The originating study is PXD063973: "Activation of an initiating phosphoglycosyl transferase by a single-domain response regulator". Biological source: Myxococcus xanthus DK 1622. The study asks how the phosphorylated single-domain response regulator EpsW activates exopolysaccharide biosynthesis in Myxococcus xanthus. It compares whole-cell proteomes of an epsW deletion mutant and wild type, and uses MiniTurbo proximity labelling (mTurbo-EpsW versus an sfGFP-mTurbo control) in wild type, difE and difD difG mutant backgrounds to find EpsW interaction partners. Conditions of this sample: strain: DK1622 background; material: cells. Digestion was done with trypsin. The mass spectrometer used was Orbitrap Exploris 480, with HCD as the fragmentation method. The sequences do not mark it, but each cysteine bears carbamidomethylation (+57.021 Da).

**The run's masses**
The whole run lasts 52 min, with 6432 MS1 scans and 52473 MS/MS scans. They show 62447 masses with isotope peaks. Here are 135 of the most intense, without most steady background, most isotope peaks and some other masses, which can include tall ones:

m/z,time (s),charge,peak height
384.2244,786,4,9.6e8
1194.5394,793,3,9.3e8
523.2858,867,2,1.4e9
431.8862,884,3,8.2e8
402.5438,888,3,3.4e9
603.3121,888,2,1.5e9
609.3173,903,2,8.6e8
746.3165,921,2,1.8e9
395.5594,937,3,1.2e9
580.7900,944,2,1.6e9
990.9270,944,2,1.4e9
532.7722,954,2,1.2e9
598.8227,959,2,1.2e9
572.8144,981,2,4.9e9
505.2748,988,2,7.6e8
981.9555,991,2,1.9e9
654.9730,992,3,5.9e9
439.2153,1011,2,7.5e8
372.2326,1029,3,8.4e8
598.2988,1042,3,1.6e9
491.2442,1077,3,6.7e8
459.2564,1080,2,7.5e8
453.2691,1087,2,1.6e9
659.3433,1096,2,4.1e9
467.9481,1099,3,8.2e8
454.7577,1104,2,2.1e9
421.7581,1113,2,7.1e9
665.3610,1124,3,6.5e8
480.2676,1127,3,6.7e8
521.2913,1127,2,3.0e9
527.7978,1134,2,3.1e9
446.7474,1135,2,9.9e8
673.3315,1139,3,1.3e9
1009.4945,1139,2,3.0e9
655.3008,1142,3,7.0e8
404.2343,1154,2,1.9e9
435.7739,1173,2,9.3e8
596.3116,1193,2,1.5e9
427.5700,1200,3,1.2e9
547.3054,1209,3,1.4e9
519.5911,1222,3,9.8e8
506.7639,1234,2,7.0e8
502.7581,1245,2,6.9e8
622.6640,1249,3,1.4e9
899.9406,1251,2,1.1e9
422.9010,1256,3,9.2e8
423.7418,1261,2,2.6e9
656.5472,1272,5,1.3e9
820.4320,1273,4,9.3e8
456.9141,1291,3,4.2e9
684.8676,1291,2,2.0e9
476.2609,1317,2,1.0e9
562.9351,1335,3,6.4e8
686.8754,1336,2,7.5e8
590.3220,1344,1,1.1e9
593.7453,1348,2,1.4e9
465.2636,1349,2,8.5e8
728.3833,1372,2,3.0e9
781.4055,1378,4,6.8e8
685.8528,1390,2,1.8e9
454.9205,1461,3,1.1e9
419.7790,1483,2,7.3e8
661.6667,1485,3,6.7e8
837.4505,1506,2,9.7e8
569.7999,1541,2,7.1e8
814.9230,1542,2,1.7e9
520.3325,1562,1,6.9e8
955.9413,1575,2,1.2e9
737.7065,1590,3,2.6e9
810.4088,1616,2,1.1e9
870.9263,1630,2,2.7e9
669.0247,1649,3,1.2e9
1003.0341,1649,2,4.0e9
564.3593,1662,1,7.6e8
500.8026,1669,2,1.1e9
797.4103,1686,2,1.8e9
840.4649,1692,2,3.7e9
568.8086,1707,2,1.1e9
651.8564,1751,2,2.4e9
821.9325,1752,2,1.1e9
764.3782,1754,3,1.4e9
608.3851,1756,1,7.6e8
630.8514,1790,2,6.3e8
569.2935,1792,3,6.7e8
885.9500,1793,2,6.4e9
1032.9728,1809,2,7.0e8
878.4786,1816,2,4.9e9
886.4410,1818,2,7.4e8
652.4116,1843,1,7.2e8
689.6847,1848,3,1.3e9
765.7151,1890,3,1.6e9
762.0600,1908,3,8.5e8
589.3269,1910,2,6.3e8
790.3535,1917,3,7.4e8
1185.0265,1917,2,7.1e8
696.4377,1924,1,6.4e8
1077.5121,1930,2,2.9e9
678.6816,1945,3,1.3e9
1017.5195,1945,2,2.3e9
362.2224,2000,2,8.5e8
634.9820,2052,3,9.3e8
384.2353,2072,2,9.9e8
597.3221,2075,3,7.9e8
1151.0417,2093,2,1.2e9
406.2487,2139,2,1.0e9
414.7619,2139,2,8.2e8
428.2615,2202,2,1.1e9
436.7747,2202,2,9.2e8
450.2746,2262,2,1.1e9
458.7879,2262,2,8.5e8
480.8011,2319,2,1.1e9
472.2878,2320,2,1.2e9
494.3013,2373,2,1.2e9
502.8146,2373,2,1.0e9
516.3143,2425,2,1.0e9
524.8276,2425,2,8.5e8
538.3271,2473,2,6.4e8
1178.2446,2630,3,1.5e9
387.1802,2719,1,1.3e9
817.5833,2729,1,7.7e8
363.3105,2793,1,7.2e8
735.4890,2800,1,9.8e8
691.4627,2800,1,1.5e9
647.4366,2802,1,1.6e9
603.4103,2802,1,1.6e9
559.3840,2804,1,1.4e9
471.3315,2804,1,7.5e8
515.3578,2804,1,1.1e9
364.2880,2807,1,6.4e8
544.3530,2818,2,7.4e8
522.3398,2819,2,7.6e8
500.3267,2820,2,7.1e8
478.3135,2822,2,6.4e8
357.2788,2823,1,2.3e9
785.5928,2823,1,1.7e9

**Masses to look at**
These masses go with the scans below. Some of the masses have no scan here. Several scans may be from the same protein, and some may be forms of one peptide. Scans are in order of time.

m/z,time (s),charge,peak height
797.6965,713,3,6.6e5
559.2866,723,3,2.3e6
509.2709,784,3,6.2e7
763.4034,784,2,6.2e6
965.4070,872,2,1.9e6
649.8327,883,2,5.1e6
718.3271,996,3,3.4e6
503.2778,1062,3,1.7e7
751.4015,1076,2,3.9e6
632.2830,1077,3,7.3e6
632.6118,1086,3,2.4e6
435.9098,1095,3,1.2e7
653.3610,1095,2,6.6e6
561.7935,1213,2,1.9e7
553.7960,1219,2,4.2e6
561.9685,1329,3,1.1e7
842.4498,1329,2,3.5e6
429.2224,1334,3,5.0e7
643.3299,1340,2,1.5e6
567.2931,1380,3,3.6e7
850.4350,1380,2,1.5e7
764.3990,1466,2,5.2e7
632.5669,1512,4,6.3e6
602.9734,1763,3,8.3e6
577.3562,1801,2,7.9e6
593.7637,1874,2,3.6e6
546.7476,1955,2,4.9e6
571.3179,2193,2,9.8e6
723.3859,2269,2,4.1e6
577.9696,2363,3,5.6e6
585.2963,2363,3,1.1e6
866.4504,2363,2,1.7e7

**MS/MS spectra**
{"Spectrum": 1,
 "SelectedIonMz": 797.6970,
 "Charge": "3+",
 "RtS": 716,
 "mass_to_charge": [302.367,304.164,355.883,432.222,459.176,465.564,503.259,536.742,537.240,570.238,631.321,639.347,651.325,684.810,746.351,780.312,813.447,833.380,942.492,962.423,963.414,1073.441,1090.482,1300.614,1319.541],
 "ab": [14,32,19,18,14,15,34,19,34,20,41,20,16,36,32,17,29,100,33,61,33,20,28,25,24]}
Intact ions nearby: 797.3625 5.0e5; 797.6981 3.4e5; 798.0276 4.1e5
Peptide call: SEVKQLQEEGGDQESDQAQER isolated at M+1 (prob. 0.99)
Protein: DNA-binding protein AsgB (asgB, Q1D899)
Peak identities: 833.380 (y7) | 962.423 (y8) | 631.321 (y5) | 503.259 (y4) | 537.240 (y9-NH3²⁺) | 942.492 (b8) | 746.351 (y6) | 304.164 (y2) | 813.447 (b7) | 1090.482 (y9) | 1300.614 (b12) | 1319.541 (y12) | 1073.441 (y9-NH3) | 536.742 (y9-H2O²⁺) | 432.222 (y3) | 780.312 (y14-H2O²⁺)

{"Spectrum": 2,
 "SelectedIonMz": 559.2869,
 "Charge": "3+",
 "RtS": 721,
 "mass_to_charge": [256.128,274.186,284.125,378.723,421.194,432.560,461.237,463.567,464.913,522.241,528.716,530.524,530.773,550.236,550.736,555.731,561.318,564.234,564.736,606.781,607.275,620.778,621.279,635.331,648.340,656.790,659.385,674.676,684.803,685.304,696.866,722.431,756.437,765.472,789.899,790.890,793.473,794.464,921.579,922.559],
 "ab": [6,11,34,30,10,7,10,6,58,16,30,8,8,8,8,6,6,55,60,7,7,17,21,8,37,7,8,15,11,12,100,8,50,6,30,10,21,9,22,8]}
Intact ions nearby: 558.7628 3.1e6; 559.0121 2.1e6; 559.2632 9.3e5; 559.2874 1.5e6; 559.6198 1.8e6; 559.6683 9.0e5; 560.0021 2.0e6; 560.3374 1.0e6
Peptide call: PGEPPTSPQERPEVR (prob. 0.70)
Protein: DNA-binding protein (MXAN_0228, Q1DFR3), if the peptide is right
Peak identities: 696.866 (y12²⁺) | 464.913 (y12³⁺) | 648.340 (y11²⁺) | 284.125 (b3) | 789.899 (y14²⁺) | 274.186 (y2) | 256.128 (a3)

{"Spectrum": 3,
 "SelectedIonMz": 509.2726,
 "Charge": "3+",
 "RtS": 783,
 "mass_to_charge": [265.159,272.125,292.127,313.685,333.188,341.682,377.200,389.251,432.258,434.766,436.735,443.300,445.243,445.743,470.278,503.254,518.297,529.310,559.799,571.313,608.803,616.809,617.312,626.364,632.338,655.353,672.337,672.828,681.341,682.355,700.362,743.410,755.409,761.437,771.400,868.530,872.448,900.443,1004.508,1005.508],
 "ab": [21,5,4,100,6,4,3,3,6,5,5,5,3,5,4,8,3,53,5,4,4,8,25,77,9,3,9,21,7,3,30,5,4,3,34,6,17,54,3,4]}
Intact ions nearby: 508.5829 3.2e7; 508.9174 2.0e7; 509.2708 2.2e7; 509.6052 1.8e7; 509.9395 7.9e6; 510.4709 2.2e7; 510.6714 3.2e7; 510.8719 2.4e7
Peptide call: LREATEAEPPVSAR (prob. 0.99)
Protein: DNA-binding protein AsgB (asgB, Q1D899)
Peak identities: 313.685 (y6²⁺) | 626.364 (y6) | 900.443 (b8) | 529.310 (y5) | 771.400 (b7) | 700.362 (b6) | 265.159 (y5²⁺) | 872.448 (a8) | 432.258 (y4) | 333.188 (y3) | 743.410 (a7) | 341.682 (b6-H2O²⁺) | 755.409 (y7) | 682.355 (b6-H2O) | 377.200 (b7-H2O²⁺)
Probably mixed in: YQDIDEKNETLR, 3+, precursor 508.58. Ions: 292.127 (b2) | 389.251 (y3) | 518.297 (y4) | 632.338 (y5) | 1004.508 (y8)

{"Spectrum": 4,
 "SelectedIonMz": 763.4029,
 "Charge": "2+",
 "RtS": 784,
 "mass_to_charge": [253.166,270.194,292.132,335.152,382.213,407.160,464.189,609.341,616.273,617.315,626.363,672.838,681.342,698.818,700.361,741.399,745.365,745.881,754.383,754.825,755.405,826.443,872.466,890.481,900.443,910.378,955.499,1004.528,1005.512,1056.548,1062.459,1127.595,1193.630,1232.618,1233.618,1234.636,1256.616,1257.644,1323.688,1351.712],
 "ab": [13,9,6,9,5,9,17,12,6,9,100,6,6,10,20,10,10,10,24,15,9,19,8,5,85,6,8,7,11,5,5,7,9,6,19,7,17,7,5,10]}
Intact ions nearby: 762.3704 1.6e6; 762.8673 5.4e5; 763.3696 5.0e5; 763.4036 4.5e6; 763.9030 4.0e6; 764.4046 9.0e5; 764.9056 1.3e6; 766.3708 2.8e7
Same neutral mass as scan 3, in a different charge state and at about the same time. Shared peaks include that scan's b6, b8, y6 and y7.
Peptide call: LREATEAEPPVSAR (prob. 0.99)
Protein: DNA-binding protein AsgB (asgB, Q1D899)
Peak identities: 626.363 (y6) | 900.443 (b8) | 700.361 (b6) | 826.443 (y8) | 1256.616 (y12) | 253.166 (b2-NH3) | 609.341 (y6-NH3) | 270.194 (b2) | 755.405 (y7) | 1193.630 (b11) | 955.499 (y9) | 382.213 (b3-NH3) | 1056.548 (y10)

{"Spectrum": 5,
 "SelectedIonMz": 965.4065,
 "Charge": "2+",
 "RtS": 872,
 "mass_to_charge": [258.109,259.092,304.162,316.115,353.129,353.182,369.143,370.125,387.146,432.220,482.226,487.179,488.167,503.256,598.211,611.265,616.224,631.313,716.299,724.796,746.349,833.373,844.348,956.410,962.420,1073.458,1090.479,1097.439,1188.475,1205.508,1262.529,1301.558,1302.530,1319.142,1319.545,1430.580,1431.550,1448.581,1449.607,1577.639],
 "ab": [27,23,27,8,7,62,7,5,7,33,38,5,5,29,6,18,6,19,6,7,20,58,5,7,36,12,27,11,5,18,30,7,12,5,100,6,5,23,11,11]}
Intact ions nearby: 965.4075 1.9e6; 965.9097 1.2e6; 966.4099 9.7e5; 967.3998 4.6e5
Peptide call: (pyro)-QLQEEGGDQESDQAQER (prob. 0.99)
Protein: DNA-binding protein AsgB (asgB, Q1D899)
Peak identities: 1319.545 (y12) | 353.182 (b3) | 833.373 (y7) | 482.226 (b4) | 962.420 (y8) | 432.220 (y3) | 1262.529 (y11) | 503.256 (y4) | 258.109 (int QE) | 304.162 (y2) | 1090.479 (y9) | 1448.581 (y13) | 259.092 (int EE) | 746.349 (y6) | 631.313 (y5) | 611.265 (b5) | 1205.508 (y10) | 1073.458 (y9-NH3) | 1302.530 (y12-NH3) | 1097.439 (b10) | 1577.639 (y14) | 316.115 (int EEG) | 724.796 (y13²⁺) | 956.410 (precursor-H2O²⁺) | 1430.580 (y13-H2O) | 844.348 (y15-H2O²⁺) | 1188.475 (y10-NH3) | 1431.550 (y13-NH3)

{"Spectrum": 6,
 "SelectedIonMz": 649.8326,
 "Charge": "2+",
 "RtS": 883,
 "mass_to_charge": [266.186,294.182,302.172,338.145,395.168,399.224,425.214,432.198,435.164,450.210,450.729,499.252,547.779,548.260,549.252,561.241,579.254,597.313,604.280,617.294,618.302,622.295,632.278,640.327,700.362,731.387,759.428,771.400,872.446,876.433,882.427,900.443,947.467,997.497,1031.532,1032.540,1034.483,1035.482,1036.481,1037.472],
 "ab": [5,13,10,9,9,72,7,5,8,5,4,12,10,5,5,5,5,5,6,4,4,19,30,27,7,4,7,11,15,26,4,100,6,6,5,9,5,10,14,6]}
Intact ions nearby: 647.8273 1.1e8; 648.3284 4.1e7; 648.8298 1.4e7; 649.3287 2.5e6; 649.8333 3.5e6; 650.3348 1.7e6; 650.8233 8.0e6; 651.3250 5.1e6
Relative to scan 4, this peptide measures about 227.14 Da lighter. The peaks in common include scan 4's b6 and b8. Shifted by that mass: scan 4's y6 to 399.224 (y4 here).
Peptide call: LREATEAEPPVS (prob. 0.50); LRAETEAEPPVS (prob. 0.45)
Two adjacent residues could be the other way round.
Protein: DNA-binding protein AsgB (asgB, Q1D899), if the peptide is right
Peak identities under the best match: 900.443 (b8) | 399.224 (y4) | 872.446 (a8) | 294.182 (int PPV) | 499.252 (b9²⁺) | 771.400 (b7) | 547.779 (b10²⁺) | 302.172 (y3) | 700.362 (b6) | 997.497 (b9) | 597.313 (b11²⁺) | 450.729 (b8²⁺) | 882.427 (b8-H2O)

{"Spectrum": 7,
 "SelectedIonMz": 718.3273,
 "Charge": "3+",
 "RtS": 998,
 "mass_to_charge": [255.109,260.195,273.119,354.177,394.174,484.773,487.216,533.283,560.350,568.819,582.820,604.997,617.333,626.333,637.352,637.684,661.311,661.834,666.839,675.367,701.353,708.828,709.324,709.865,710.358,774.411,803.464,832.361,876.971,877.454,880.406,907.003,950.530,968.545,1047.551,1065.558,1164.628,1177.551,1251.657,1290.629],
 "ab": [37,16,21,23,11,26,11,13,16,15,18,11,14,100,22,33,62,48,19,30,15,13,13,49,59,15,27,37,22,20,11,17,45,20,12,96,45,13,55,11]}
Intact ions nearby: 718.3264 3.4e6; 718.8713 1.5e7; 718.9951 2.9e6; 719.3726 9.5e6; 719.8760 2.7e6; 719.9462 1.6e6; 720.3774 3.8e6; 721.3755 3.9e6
Peptide call: TRADCIN(deam)GPRPCNFVSCK (prob. 0.60)
Protein: DNA-binding protein AsgB (asgB, Q1D899), if the peptide is right
Peak identities: 661.311 (y11²⁺) | 832.361 (b7) | 394.174 (y3) | 880.406 (b15²⁺)

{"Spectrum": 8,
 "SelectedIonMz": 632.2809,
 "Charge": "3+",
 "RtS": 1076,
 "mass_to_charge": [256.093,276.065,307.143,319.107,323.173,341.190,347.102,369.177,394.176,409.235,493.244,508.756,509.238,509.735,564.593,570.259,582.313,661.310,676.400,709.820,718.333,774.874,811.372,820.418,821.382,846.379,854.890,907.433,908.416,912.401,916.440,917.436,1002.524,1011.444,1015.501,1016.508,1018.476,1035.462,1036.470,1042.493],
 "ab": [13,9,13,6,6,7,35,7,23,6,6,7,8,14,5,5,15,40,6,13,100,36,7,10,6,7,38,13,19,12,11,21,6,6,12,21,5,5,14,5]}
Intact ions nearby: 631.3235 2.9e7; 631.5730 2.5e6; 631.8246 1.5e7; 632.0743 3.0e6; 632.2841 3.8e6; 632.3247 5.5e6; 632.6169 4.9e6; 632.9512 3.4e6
Peptide call: ADCINGPRPCNFVSCK (prob. 0.99)
Protein: DNA-binding protein AsgB (asgB, Q1D899)
Peak identities: 718.333 (y12²⁺) | 661.310 (y11²⁺) | 854.890 (y14²⁺) | 774.874 (y13²⁺) | 347.102 (b3) | 394.176 (y3) | 709.820 (y12-NH3²⁺) | 307.143 (y2) | 912.401 (y15²⁺) | 276.065 (int DC) | 846.379 (y14-NH3²⁺) | 493.244 (y4) | 1011.444 (y8) | 319.107 (a3) | 570.259 (y14³⁺)

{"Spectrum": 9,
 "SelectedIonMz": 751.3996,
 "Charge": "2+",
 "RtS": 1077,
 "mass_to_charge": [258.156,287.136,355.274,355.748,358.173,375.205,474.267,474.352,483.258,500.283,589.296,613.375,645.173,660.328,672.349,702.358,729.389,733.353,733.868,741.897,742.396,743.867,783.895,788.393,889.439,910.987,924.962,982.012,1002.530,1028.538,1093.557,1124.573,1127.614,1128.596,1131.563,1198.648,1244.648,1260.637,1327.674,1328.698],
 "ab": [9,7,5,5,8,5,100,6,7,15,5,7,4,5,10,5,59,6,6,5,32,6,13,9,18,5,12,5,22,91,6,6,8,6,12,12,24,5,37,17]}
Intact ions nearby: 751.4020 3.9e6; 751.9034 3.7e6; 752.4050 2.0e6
Peptide call: TRLELTQADVAER (prob. 0.99)
Protein: DNA-binding protein (MXAN_0228, Q1DFR3)
Peak identities: 474.267 (y4) | 1028.538 (b9) | 1327.674 (b12) | 742.396 (precursor-H2O²⁺) | 1244.648 (y11) | 1002.530 (y9) | 889.439 (y8) | 500.283 (b4) | 1198.648 (b11) | 1131.563 (y10) | 788.393 (y7) | 258.156 (b2) | 1127.614 (b10) | 358.173 (y3-NH3) | 287.136 (y2-NH3) | 613.375 (b5) | 483.258 (b4-NH3) | 589.296 (y5) | 375.205 (y3) | 660.328 (y6)

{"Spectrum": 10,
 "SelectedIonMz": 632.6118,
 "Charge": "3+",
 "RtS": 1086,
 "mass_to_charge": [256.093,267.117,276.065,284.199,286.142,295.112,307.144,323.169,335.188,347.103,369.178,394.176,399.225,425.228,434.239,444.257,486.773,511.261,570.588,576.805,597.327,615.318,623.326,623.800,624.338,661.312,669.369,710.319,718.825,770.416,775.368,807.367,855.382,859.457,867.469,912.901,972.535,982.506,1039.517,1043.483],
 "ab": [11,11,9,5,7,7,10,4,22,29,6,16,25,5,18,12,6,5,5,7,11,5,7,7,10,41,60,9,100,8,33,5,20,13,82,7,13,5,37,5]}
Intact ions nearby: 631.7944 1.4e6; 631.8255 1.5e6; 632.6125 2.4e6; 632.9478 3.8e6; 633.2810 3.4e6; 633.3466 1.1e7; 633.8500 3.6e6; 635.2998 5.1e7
Compared with scan 8, the neutral mass is about 0.99 Da heavier. Recurring here: that scan's b3, y2, y3 and y11²⁺. Moved by the same mass, divided by the ion's charge: scan 8's y12²⁺ to 718.825, y13²⁺ to 775.368, y14²⁺ to 855.382, y14³⁺ to 570.588, y15²⁺ to 912.901.
Peptide call: ADCIN(deam)GPRPCNFVSCK (prob. 0.90)
Protein: DNA-binding protein AsgB (asgB, Q1D899)
Peak identities: 718.825 (y12²⁺) | 661.312 (y11²⁺) | 775.368 (y13²⁺) | 347.103 (b3) | 855.382 (y14²⁺) | 394.176 (y3) | 307.144 (y2) | 710.319 (y12-NH3²⁺) | 623.800 (y10-H2O²⁺) | 286.142 (int IN(deam)G) | 912.901 (y15²⁺) | 570.588 (y14³⁺)

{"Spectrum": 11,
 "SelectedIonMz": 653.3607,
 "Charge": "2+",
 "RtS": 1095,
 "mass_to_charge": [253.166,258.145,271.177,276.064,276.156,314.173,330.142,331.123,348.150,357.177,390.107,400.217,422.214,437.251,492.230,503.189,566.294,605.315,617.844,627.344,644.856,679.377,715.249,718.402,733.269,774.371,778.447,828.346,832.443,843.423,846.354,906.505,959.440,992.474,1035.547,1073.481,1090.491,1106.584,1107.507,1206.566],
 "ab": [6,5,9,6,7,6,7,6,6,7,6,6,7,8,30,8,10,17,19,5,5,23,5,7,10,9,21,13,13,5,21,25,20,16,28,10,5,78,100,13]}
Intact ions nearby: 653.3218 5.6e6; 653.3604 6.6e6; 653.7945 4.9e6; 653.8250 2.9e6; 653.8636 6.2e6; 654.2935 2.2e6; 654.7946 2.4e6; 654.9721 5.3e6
Peptide call: AKAEQVLEVYR (prob. 0.99)
Protein: Glycosyl transferase, group 1 (MXAN_7441, Q1CVM7)
Peak identities: 1106.584 (y9) | 1035.547 (y8) | 906.505 (y7) | 679.377 (y5) | 778.447 (y6) | 617.844 (y10²⁺) | 566.294 (y4) | 271.177 (b3) | 437.251 (y3) | 357.177 (int EQV) | 314.173 (b6²⁺) | 253.166 (b3-H2O) | 400.217 (b4) | 627.344 (b6)
Probably mixed in: VVDCNLISEEK, 2+, precursor 653.32. Ions: 276.156 (y2) | 492.230 (y4) | 605.315 (y5) | 718.402 (y6) | 832.443 (y7) | 992.474 (y8) | 1206.566 (y10)

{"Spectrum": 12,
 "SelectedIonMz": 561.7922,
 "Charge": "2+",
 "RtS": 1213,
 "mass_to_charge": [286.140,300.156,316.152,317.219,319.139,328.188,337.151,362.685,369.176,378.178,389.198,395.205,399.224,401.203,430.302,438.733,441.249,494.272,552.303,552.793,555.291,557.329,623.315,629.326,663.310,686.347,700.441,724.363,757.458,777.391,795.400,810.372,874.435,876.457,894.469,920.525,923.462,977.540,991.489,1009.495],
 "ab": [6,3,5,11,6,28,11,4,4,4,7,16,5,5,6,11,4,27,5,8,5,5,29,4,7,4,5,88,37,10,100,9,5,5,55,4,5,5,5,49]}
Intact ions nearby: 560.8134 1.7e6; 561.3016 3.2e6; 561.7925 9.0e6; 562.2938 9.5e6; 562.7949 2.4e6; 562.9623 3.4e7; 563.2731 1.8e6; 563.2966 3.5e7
Peptide call: IDVATEVYGR (prob. 0.99)
Protein: DNA-binding protein (MXAN_0228, Q1DFR3)
Peak identities: 795.400 (y7) | 724.363 (y6) | 894.469 (y8) | 1009.495 (y9) | 623.315 (y5) | 328.188 (b3) | 494.272 (y4) | 395.205 (y3) | 438.733 (y8-H2O²⁺) | 777.391 (y7-H2O) | 552.793 (precursor-H2O²⁺) | 389.198 (y7-H2O²⁺) | 286.140 (int DVA) | 991.489 (y9-H2O) | 876.457 (y8-H2O) | 399.224 (b4) | 401.203 (int VATE) | 378.178 (y3-NH3) | 362.685 (y6²⁺)

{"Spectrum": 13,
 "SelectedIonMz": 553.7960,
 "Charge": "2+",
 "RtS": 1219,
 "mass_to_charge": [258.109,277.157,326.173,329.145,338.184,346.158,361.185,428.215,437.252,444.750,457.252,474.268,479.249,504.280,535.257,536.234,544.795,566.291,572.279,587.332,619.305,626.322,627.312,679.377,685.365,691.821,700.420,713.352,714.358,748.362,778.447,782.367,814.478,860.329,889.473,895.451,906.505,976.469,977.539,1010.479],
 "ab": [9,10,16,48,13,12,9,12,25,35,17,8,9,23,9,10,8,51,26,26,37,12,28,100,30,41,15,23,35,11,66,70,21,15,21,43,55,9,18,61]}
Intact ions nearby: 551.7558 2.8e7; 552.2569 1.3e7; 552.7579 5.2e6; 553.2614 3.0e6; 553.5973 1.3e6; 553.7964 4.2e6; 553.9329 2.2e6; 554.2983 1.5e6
Against scan 11, the neutral mass is about 199.13 Da lighter. Shared peaks include scan 11's y3, y4, y5, y6 and y7. Shifted by that mass: scan 11's b6 to 428.215 (b4 here).
Peptide call: AEQVLEVYR (prob. 0.99)
Protein: Glycosyl transferase, group 1 (MXAN_7441, Q1CVM7)
Peak identities: 679.377 (y5) | 778.447 (y6) | 906.505 (y7) | 566.291 (y4) | 329.145 (b3) | 444.750 (y7-H2O²⁺) | 437.252 (y3) | 889.473 (y7-NH3) | 338.184 (y2) | 428.215 (b4) | 544.795 (precursor-H2O²⁺)
Probably mixed in: KYNLLIGER, 2+, precursor 553.32. Ions: 361.185 (y3) | 474.268 (y4) | 814.478 (y7) | 977.539 (y8)

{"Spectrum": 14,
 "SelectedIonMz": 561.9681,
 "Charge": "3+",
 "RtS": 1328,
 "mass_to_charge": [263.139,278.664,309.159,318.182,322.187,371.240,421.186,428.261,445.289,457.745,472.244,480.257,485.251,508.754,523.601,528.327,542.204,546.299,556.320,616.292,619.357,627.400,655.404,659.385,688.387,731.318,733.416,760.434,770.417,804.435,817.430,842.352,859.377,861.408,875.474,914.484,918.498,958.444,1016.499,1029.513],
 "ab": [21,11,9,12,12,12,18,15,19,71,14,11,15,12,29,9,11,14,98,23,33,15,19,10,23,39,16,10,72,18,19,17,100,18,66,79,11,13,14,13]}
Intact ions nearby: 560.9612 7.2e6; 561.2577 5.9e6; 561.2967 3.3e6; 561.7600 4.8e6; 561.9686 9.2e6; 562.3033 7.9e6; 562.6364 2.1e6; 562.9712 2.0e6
Peptide call: RLTGQVDPEEADLLK (prob. 0.99)
Protein: DNA-binding protein AsgB (asgB, Q1D899)
Peak identities: 556.320 (b5) | 914.484 (y8) | 770.417 (b7) | 457.745 (y8²⁺) | 688.387 (y6) | 817.430 (y7) | 428.261 (b4) | 1029.513 (y9) | 371.240 (b3) | 278.664 (b5²⁺) | 528.327 (a5)
Probably mixed in: YVQDMYFR, 2+, precursor 561.26. Ions: 263.139 (b2) | 322.187 (y2) | 485.251 (y3) | 616.292 (y4) | 731.318 (y5) | 859.377 (y6) | 958.444 (y7)

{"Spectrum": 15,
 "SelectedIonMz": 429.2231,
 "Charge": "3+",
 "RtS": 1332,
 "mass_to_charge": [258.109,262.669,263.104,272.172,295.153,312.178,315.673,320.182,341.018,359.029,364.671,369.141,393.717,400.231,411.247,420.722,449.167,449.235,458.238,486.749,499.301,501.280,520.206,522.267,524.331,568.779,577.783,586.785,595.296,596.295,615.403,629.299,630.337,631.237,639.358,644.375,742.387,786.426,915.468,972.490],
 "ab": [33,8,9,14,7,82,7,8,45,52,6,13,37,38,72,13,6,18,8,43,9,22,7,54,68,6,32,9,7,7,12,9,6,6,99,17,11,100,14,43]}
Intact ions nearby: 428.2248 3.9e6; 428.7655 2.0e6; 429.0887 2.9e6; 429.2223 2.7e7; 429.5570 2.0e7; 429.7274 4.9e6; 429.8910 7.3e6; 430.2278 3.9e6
Peptide call: IEAGEFDLVHR (prob. 0.99)
Protein: Glycosyl transferase, group 1 (MXAN_7441, Q1CVM7)
Peak identities: 786.426 (y6) | 639.358 (y5) | 312.178 (y2) | 411.247 (y3) | 524.331 (y4) | 522.267 (y9²⁺) | 972.490 (y8) | 486.749 (y8²⁺) | 393.717 (y6²⁺) | 258.109 (int EAG) | 577.783 (y10-H2O²⁺) | 449.235 (y7-H2O²⁺) | 915.468 (y7) | 586.785 (y10²⁺) | 629.299 (b6-H2O) | 263.104 (int FD) | 458.238 (y7²⁺) | 262.669 (y4²⁺) | 320.182 (y5²⁺) | 295.153 (y2-NH3) | 449.167 (int GEFD)

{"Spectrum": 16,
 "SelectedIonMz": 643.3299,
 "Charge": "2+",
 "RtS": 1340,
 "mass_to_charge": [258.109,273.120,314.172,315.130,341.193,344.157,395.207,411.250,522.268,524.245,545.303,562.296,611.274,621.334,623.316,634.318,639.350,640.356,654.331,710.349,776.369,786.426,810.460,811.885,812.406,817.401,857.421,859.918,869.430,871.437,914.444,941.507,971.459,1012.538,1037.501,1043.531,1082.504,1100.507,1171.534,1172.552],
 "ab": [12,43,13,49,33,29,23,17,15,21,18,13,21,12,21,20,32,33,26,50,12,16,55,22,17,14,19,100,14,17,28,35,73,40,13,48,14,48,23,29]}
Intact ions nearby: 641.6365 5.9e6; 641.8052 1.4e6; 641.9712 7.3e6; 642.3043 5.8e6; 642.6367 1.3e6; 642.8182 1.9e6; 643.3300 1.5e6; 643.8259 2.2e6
Same neutral mass as scan 15, at another charge and at about the same time. Recurring here: scan 15's y3, y5, y6 and y9²⁺.
Peptide call: IEAGEFDLVHR (prob. 0.90)
Protein: Glycosyl transferase, group 1 (MXAN_7441, Q1CVM7)
Peak identities: 1043.531 (y9) | 639.350 (y5) | 1172.552 (y10) | 634.318 (precursor-H2O²⁺) | 411.250 (y3) | 786.426 (y6) | 522.268 (y9²⁺) | 314.172 (b3)
Probably mixed in: SGQAMGLWLHGK, 2+, precursor 642.83. Ions: 273.120 (b3) | 341.193 (y3) | 344.157 (b4) | 640.356 (y5) | 810.460 (y7) | 941.507 (y8) | 1012.538 (y9)

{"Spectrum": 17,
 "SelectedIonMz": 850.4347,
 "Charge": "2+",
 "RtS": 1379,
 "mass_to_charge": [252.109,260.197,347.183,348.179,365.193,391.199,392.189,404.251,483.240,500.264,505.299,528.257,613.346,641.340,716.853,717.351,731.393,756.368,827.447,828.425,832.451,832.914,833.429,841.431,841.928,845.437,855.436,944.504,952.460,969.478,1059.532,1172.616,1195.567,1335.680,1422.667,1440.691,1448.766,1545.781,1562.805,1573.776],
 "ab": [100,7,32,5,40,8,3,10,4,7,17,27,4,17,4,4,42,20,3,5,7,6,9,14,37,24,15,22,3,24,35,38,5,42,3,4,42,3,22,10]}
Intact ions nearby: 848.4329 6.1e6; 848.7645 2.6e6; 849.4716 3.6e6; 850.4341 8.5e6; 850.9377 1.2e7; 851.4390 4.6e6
Peptide call: HNLYLDVNPETGSIK (prob. 0.99)
Protein: DNA-binding protein AsgB (asgB, Q1D899)
Peak identities: 252.109 (b2) | 1448.766 (y13) | 1335.680 (y12) | 731.393 (y7) | 365.193 (b3) | 1172.616 (y11) | 841.928 (precursor-NH3²⁺) | 1059.532 (y10) | 347.183 (b3-H2O) | 528.257 (b4) | 845.437 (y8) | 969.478 (b8) | 1562.805 (y14) | 944.504 (y9) | 756.368 (b6) | 641.340 (b5) | 505.299 (y5) | 855.436 (b7) | 841.431 (precursor-H2O²⁺) | 404.251 (y4) | 391.199 (int NLY) | 500.264 (a4) | 260.197 (y2) | 1195.567 (b10) | 613.346 (a5) | 1422.667 (b13-H2O) | 952.460 (b8-NH3) | 827.447 (a7) | 1545.781 (y14-NH3)

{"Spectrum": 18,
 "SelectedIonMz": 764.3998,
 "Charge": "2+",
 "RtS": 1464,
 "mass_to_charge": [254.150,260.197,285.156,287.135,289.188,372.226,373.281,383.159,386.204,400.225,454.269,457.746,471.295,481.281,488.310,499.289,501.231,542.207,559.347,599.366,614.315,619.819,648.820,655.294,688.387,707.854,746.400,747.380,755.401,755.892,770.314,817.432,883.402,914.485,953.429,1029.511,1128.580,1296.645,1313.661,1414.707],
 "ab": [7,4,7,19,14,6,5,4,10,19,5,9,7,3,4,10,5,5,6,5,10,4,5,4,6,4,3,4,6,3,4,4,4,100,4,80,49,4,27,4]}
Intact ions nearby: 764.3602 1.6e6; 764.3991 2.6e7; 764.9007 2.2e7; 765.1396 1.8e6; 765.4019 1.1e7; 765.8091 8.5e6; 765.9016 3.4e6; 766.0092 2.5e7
Compared with scan 14, the neutral mass is about 156.10 Da lighter. The peaks in common include scan 14's y6, y7, y8, y8²⁺ and y9. Shifted by that mass: that scan's b7 to 614.315 (b6 here).
Peptide call: LTGQVDPEEADLLK (prob. 0.99)
Protein: DNA-binding protein AsgB (asgB, Q1D899)
Peak identities: 914.485 (y8) | 1029.511 (y9) | 1128.580 (y10) | 1313.661 (y12) | 287.135 (int TGQ) | 499.289 (b5) | 614.315 (b6) | 386.204 (int TGQV) | 457.746 (y8²⁺) | 254.150 (b3-H2O) | 471.295 (a5) | 285.156 (int GQV) | 559.347 (y5) | 688.387 (y6) | 755.401 (precursor-H2O²⁺) | 542.207 (int PEEAD) | 648.820 (y12-NH3²⁺) | 373.281 (y3) | 488.310 (y4) | 619.819 (y11-H2O²⁺) | 260.197 (y2) | 655.294 (int PEEADL) | 817.432 (y7) | 1414.707 (y13) | 707.854 (y13²⁺) | 1296.645 (y12-NH3) | 755.892 (precursor-NH3²⁺) | 481.281 (b5-H2O)

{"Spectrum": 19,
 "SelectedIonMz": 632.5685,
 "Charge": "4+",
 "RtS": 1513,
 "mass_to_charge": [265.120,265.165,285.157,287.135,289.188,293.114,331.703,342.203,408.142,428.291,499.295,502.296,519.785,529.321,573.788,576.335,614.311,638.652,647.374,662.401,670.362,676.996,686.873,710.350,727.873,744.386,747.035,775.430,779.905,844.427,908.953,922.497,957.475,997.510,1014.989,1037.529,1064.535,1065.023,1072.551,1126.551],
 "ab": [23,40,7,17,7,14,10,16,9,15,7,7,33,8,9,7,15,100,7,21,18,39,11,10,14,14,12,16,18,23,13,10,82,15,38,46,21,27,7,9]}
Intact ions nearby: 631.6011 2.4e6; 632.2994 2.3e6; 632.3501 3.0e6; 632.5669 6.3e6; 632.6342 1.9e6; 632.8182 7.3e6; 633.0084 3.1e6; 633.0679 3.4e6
Peptide call: LTGQVDPEEADLLKQMDDTRPR (prob. 0.90)
Protein: DNA-binding protein AsgB (asgB, Q1D899)
Peak identities: 638.652 (y16³⁺) | 957.475 (y16²⁺) | 265.165 (y4²⁺) | 676.996 (y17³⁺) | 1014.989 (y17²⁺) | 844.427 (y14²⁺) | 779.905 (y13²⁺) | 287.135 (int TGQ) | 342.203 (int DLL) | 614.311 (b6) | 744.386 (y12²⁺) | 908.953 (y15²⁺) | 686.873 (y11²⁺) | 573.788 (y9²⁺) | 529.321 (y4) | 285.157 (int GQV)

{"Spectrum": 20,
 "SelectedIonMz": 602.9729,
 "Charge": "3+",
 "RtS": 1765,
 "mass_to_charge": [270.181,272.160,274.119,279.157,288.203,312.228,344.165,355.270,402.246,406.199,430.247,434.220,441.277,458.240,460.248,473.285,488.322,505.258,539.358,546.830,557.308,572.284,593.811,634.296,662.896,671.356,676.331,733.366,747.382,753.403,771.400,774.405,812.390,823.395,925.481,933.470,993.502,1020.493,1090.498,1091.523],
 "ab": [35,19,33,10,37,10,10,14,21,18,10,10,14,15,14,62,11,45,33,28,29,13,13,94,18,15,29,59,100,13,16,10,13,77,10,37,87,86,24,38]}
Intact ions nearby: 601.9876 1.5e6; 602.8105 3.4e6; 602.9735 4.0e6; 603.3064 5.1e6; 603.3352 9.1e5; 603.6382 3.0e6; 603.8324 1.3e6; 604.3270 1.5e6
Peptide call: VVLEYIGDGQEMANLR (prob. 0.90)
Protein: Glycosyl transferase, group 1 (MXAN_7441, Q1CVM7)
Peak identities: 473.285 (y4) | 733.366 (y6) | 288.203 (y2) | 1090.498 (y10) | 402.246 (y3) | 441.277 (b4) | 312.228 (b3)
Probably mixed in: IASWLEAMQR, 2+, precursor 602.81. Ions: 272.160 (b3) | 434.220 (y3) | 458.240 (b4) | 505.258 (y4) | 634.296 (y5) | 747.382 (y6) | 771.400 (b7) | 1020.493 (y8)

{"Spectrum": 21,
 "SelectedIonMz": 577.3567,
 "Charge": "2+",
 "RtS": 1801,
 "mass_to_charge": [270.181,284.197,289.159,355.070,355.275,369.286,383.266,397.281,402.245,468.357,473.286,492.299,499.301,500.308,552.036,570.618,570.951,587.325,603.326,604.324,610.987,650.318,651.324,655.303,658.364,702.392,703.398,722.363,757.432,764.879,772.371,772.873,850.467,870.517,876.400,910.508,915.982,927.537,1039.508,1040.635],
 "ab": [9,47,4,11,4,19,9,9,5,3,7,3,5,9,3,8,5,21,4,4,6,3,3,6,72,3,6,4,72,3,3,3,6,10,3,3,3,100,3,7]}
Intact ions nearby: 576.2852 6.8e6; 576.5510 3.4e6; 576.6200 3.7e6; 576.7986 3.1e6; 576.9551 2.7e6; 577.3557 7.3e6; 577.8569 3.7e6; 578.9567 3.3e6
Peptide call: LLGLVANALNR (prob. 0.99)
Protein: DNA-binding protein (MXAN_0228, Q1DFR3)
Peak identities: 927.537 (y9) | 757.432 (y7) | 658.364 (y6) | 284.197 (b3) | 587.325 (y5) | 369.286 (a4) | 870.517 (y8) | 397.281 (b4) | 270.181 (int GLV) | 383.266 (int LGLV) | 473.286 (y4) | 402.245 (y3) | 289.159 (y2) | 910.508 (y9-NH3)

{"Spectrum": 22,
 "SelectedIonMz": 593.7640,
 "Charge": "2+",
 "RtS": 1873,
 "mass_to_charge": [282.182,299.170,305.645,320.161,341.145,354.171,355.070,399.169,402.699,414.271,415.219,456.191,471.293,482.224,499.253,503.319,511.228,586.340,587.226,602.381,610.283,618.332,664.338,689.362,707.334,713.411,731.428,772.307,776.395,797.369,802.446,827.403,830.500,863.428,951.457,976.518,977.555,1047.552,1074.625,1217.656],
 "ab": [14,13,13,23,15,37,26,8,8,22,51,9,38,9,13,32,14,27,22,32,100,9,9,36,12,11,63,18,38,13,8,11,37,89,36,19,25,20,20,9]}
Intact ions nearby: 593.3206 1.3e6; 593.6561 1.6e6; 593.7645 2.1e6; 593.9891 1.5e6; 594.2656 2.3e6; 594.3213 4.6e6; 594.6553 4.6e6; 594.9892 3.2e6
Peptide call: GQPDWGMPLAD (prob. 0.60)
Protein: Glycosyl transferase, group 1 (MXAN_7441, Q1CVM7), if the peptide is right
Peak identities: 415.219 (y4) | 772.307 (b7)
Probably mixed in: GVYLQGIAISSSMGPGIK, 3+, precursor 593.32. Ions: 320.161 (b3) | 414.271 (y4) | 471.293 (y5) | 689.362 (y7) | 776.395 (y8) | 802.446 (b8) | 863.428 (y9) | 976.518 (y10) | 1047.552 (y11) | 1217.656 (y13)

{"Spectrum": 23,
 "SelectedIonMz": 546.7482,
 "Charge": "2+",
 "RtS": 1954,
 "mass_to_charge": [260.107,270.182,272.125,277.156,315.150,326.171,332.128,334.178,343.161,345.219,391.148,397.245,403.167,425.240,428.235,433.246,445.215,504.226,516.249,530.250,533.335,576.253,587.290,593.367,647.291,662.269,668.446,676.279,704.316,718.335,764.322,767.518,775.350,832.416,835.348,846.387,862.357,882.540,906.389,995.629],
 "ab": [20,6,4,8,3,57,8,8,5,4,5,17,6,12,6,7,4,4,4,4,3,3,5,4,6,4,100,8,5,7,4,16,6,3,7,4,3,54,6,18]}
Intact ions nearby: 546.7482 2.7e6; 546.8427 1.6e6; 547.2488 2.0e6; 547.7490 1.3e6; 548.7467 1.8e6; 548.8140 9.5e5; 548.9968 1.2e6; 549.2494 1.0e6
Peptide call: GMAMLMEAAAP (prob. 0.80)
Protein: Glycosyl transferase, group 1 (MXAN_7441, Q1CVM7), if the peptide is right
Peak identities: 260.107 (b3) | 835.348 (b8) | 906.389 (b9) | 391.148 (b4) | 504.226 (b5) | 764.322 (b7)

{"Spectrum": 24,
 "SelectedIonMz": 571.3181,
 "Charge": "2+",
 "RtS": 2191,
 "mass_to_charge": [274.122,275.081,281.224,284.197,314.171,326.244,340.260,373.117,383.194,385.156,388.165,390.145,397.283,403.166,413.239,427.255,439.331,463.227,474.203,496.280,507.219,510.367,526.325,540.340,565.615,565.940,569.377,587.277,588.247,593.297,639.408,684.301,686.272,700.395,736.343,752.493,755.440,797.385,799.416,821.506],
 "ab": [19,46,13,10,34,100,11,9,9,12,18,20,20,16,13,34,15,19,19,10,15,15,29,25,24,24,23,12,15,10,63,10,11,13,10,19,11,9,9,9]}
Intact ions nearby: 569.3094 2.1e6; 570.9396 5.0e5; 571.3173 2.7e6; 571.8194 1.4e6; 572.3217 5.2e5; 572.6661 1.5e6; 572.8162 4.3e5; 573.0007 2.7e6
Peptide call: VLLIAELCNP (prob. 0.98)
Protein: Glycosyl transferase, group 1 (MXAN_7441, Q1CVM7)
Peak identities: 326.244 (b3) | 639.408 (b6) | 427.255 (int LIAE) | 314.171 (int IAE) | 390.145 (y3) | 474.203 (int AELC) | 752.493 (b7) | 388.165 (int LCN) | 403.166 (int ELC) | 439.331 (b4) | 510.367 (b5) | 385.156 (int ELC-H2O) | 340.260 (int LLI) | 373.117 (y3-NH3)

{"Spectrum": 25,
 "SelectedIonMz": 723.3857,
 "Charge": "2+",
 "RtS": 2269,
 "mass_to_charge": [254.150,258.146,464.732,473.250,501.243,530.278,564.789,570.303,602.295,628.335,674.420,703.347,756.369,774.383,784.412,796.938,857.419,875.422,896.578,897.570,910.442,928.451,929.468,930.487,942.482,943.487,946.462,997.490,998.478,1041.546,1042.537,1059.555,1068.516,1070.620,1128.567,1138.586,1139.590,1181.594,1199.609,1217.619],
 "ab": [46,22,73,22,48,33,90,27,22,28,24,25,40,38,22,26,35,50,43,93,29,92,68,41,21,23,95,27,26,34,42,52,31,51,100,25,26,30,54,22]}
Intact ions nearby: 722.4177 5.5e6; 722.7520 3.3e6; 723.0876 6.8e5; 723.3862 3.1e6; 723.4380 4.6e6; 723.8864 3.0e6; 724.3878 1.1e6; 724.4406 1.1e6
Peptide call: TGVGWTTATALSALP (prob. 0.99)
Protein: Glycosyl transferase, group 1 (MXAN_7441, Q1CVM7)
Peak identities: 1128.567 (b12-H2O) | 946.462 (b10) | 928.451 (b10-H2O) | 1199.609 (b13-H2O) | 1059.555 (b11) | 875.422 (b9) | 501.243 (b5) | 756.369 (b8-H2O) | 774.383 (b8) | 857.419 (b9-H2O) | 1041.546 (b11-H2O) | 703.347 (b7) | 473.250 (a5) | 1217.619 (b13) | 258.146 (b3) | 602.295 (b6)

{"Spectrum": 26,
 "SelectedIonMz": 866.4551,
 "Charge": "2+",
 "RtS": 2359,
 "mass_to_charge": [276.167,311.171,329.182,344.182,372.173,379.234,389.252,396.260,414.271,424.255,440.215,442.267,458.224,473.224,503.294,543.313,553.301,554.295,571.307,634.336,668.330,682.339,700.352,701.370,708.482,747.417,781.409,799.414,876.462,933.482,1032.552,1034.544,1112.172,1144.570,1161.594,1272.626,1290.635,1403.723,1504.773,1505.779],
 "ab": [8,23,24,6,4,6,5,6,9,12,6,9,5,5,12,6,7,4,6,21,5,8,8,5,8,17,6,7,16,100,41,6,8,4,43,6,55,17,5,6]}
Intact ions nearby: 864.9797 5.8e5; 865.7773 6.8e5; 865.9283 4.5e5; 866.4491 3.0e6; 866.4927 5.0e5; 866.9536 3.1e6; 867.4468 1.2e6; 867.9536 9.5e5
Peptide call: GGITLEEVGEIMNLTR (prob. 0.99)
Protein: DNA-binding protein AsgB (asgB, Q1D899)
Peak identities: 933.482 (y8) | 1290.635 (y11) | 1161.594 (y10) | 1032.552 (y9) | 329.182 (b4) | 311.171 (b4-H2O) | 634.336 (y5) | 747.417 (y6) | 1403.723 (y12) | 876.462 (y7) | 424.255 (b5-H2O) | 503.294 (y4) | 414.271 (a5) | 442.267 (b5) | 276.167 (y2) | 700.352 (b7) | 682.339 (b7-H2O) | 799.414 (b8) | 553.301 (b6-H2O) | 571.307 (b6) | 1505.779 (y13 13C) | 344.182 (int TLE) | 781.409 (b8-H2O) | 1272.626 (y11-H2O) | 543.313 (a6) | 1504.773 (y13) | 473.224 (int TLEE) | 389.252 (y3) | 1144.570 (y10-NH3)

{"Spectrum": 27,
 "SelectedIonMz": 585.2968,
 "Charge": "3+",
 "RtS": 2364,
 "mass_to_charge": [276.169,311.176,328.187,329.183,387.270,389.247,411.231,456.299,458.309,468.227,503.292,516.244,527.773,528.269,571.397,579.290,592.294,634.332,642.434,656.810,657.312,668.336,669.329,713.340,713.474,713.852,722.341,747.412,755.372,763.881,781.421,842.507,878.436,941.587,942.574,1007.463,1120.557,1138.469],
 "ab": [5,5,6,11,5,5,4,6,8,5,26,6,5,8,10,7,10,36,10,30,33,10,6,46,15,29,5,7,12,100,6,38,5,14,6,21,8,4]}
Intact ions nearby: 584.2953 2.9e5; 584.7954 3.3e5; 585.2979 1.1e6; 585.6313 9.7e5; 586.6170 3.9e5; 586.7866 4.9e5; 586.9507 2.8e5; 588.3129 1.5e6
Against scan 26, this peptide measures about 21.97 Da heavier. The peaks in common include that scan's b4, y2, y3, y4, y5 and y6. Moved by the same mass: that scan's b7 to 722.341.
Peptide call: GGITLEEVGEIMNLTR plus a sodium ion in place of a proton (+21.982 Da), site not determined (prob. 0.90)
Protein: DNA-binding protein AsgB (asgB, Q1D899)
Peak identities: 763.881 (y13²⁺) | 713.340 (y12²⁺) | 634.332 (y5) | 657.312 (y11²⁺ 13C) | 656.810 (y11²⁺) | 503.292 (y4) | 1007.463 (b10) | 755.372 (y13-NH3²⁺) | 329.183 (b4) | 592.294 (y10²⁺) | 1120.557 (b11) | 747.412 (y6) | 579.290 (precursor-H2O³⁺) | 722.341 (b7) | 878.436 (b9) | 389.247 (y3) | 276.169 (y2) | 311.176 (b4-H2O)

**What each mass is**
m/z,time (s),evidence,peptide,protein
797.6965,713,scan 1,SEVKQLQEEGGDQESDQAQER isolated at M+1,asgB
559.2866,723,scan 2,PGEPPTSPQERPEVR (uncertain),"DNA-binding protein (Q1DFR3), if the peptide is right"
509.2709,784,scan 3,LREATEAEPPVSAR,asgB
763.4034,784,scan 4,LREATEAEPPVSAR,asgB
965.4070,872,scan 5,(pyro)-QLQEEGGDQESDQAQER,asgB
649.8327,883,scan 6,LREATEAEPPVS (uncertain),"asgB, if the peptide is right"
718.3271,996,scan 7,TRADCIN(deam)GPRPCNFVSCK (uncertain),"asgB, if the peptide is right"
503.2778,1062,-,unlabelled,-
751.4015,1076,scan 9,TRLELTQADVAER,DNA-binding protein (Q1DFR3)
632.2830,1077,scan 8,ADCINGPRPCNFVSCK,asgB
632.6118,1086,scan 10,ADCIN(deam)GPRPCNFVSCK,asgB
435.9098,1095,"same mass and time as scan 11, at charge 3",AKAEQVLEVYR,"Glycosyl transferase, group 1 (Q1CVM7)"
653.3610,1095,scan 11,AKAEQVLEVYR,"Glycosyl transferase, group 1 (Q1CVM7)"
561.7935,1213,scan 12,IDVATEVYGR,DNA-binding protein (Q1DFR3)
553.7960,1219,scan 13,AEQVLEVYR,"Glycosyl transferase, group 1 (Q1CVM7)"
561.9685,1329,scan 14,RLTGQVDPEEADLLK,asgB
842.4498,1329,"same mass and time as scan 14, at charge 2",RLTGQVDPEEADLLK,asgB
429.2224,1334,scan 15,IEAGEFDLVHR,"Glycosyl transferase, group 1 (Q1CVM7)"
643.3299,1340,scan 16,IEAGEFDLVHR,"Glycosyl transferase, group 1 (Q1CVM7)"
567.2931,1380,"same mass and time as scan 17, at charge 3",HNLYLDVNPETGSIK,asgB
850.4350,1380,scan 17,HNLYLDVNPETGSIK,asgB
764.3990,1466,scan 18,LTGQVDPEEADLLK,asgB
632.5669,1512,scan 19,LTGQVDPEEADLLKQMDDTRPR,asgB
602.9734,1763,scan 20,VVLEYIGDGQEMANLR,"Glycosyl transferase, group 1 (Q1CVM7)"
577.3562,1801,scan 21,LLGLVANALNR,DNA-binding protein (Q1DFR3)
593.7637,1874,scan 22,GQPDWGMPLAD (uncertain),"Glycosyl transferase, group 1 (Q1CVM7), if the peptide is right"
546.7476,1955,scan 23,GMAMLMEAAAP (uncertain),"Glycosyl transferase, group 1 (Q1CVM7), if the peptide is right"
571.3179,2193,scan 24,VLLIAELCNP,"Glycosyl transferase, group 1 (Q1CVM7)"
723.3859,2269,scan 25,TGVGWTTATALSALP,"Glycosyl transferase, group 1 (Q1CVM7)"
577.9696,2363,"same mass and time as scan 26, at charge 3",GGITLEEVGEIMNLTR,asgB
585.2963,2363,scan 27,"GGITLEEVGEIMNLTR plus a sodium ion in place of a proton (+21.982 Da), site not determined",asgB
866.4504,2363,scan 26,GGITLEEVGEIMNLTR,asgB

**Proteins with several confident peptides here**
- Scans 1, 3, 4, 5, 8, 10, 14, 17, 18, 19, 26 and 27: 9 peptides of DNA-binding protein AsgB (asgB, Q1D899). These scans cover residues 2-22, 41-63, 66-96, 119-134 and 148-161 of its 163 residues. Scans 6 and 7 may belong here too.
- Scans 9, 12 and 21: 3 peptides of DNA-binding protein (MXAN_0228, Q1DFR3). These scans cover residues 18-40 and 111-121 of its 122 residues. Scan 2 may belong here too.
- Scans 11, 13, 15, 16, 20, 24 and 25: 6 peptides of Glycosyl transferase, group 1 (MXAN_7441, Q1CVM7). These scans cover residues 57-66, 134-148, 164-174, 321-336 and 457-467 of its 484 residues. Scans 22 and 23 may belong here too.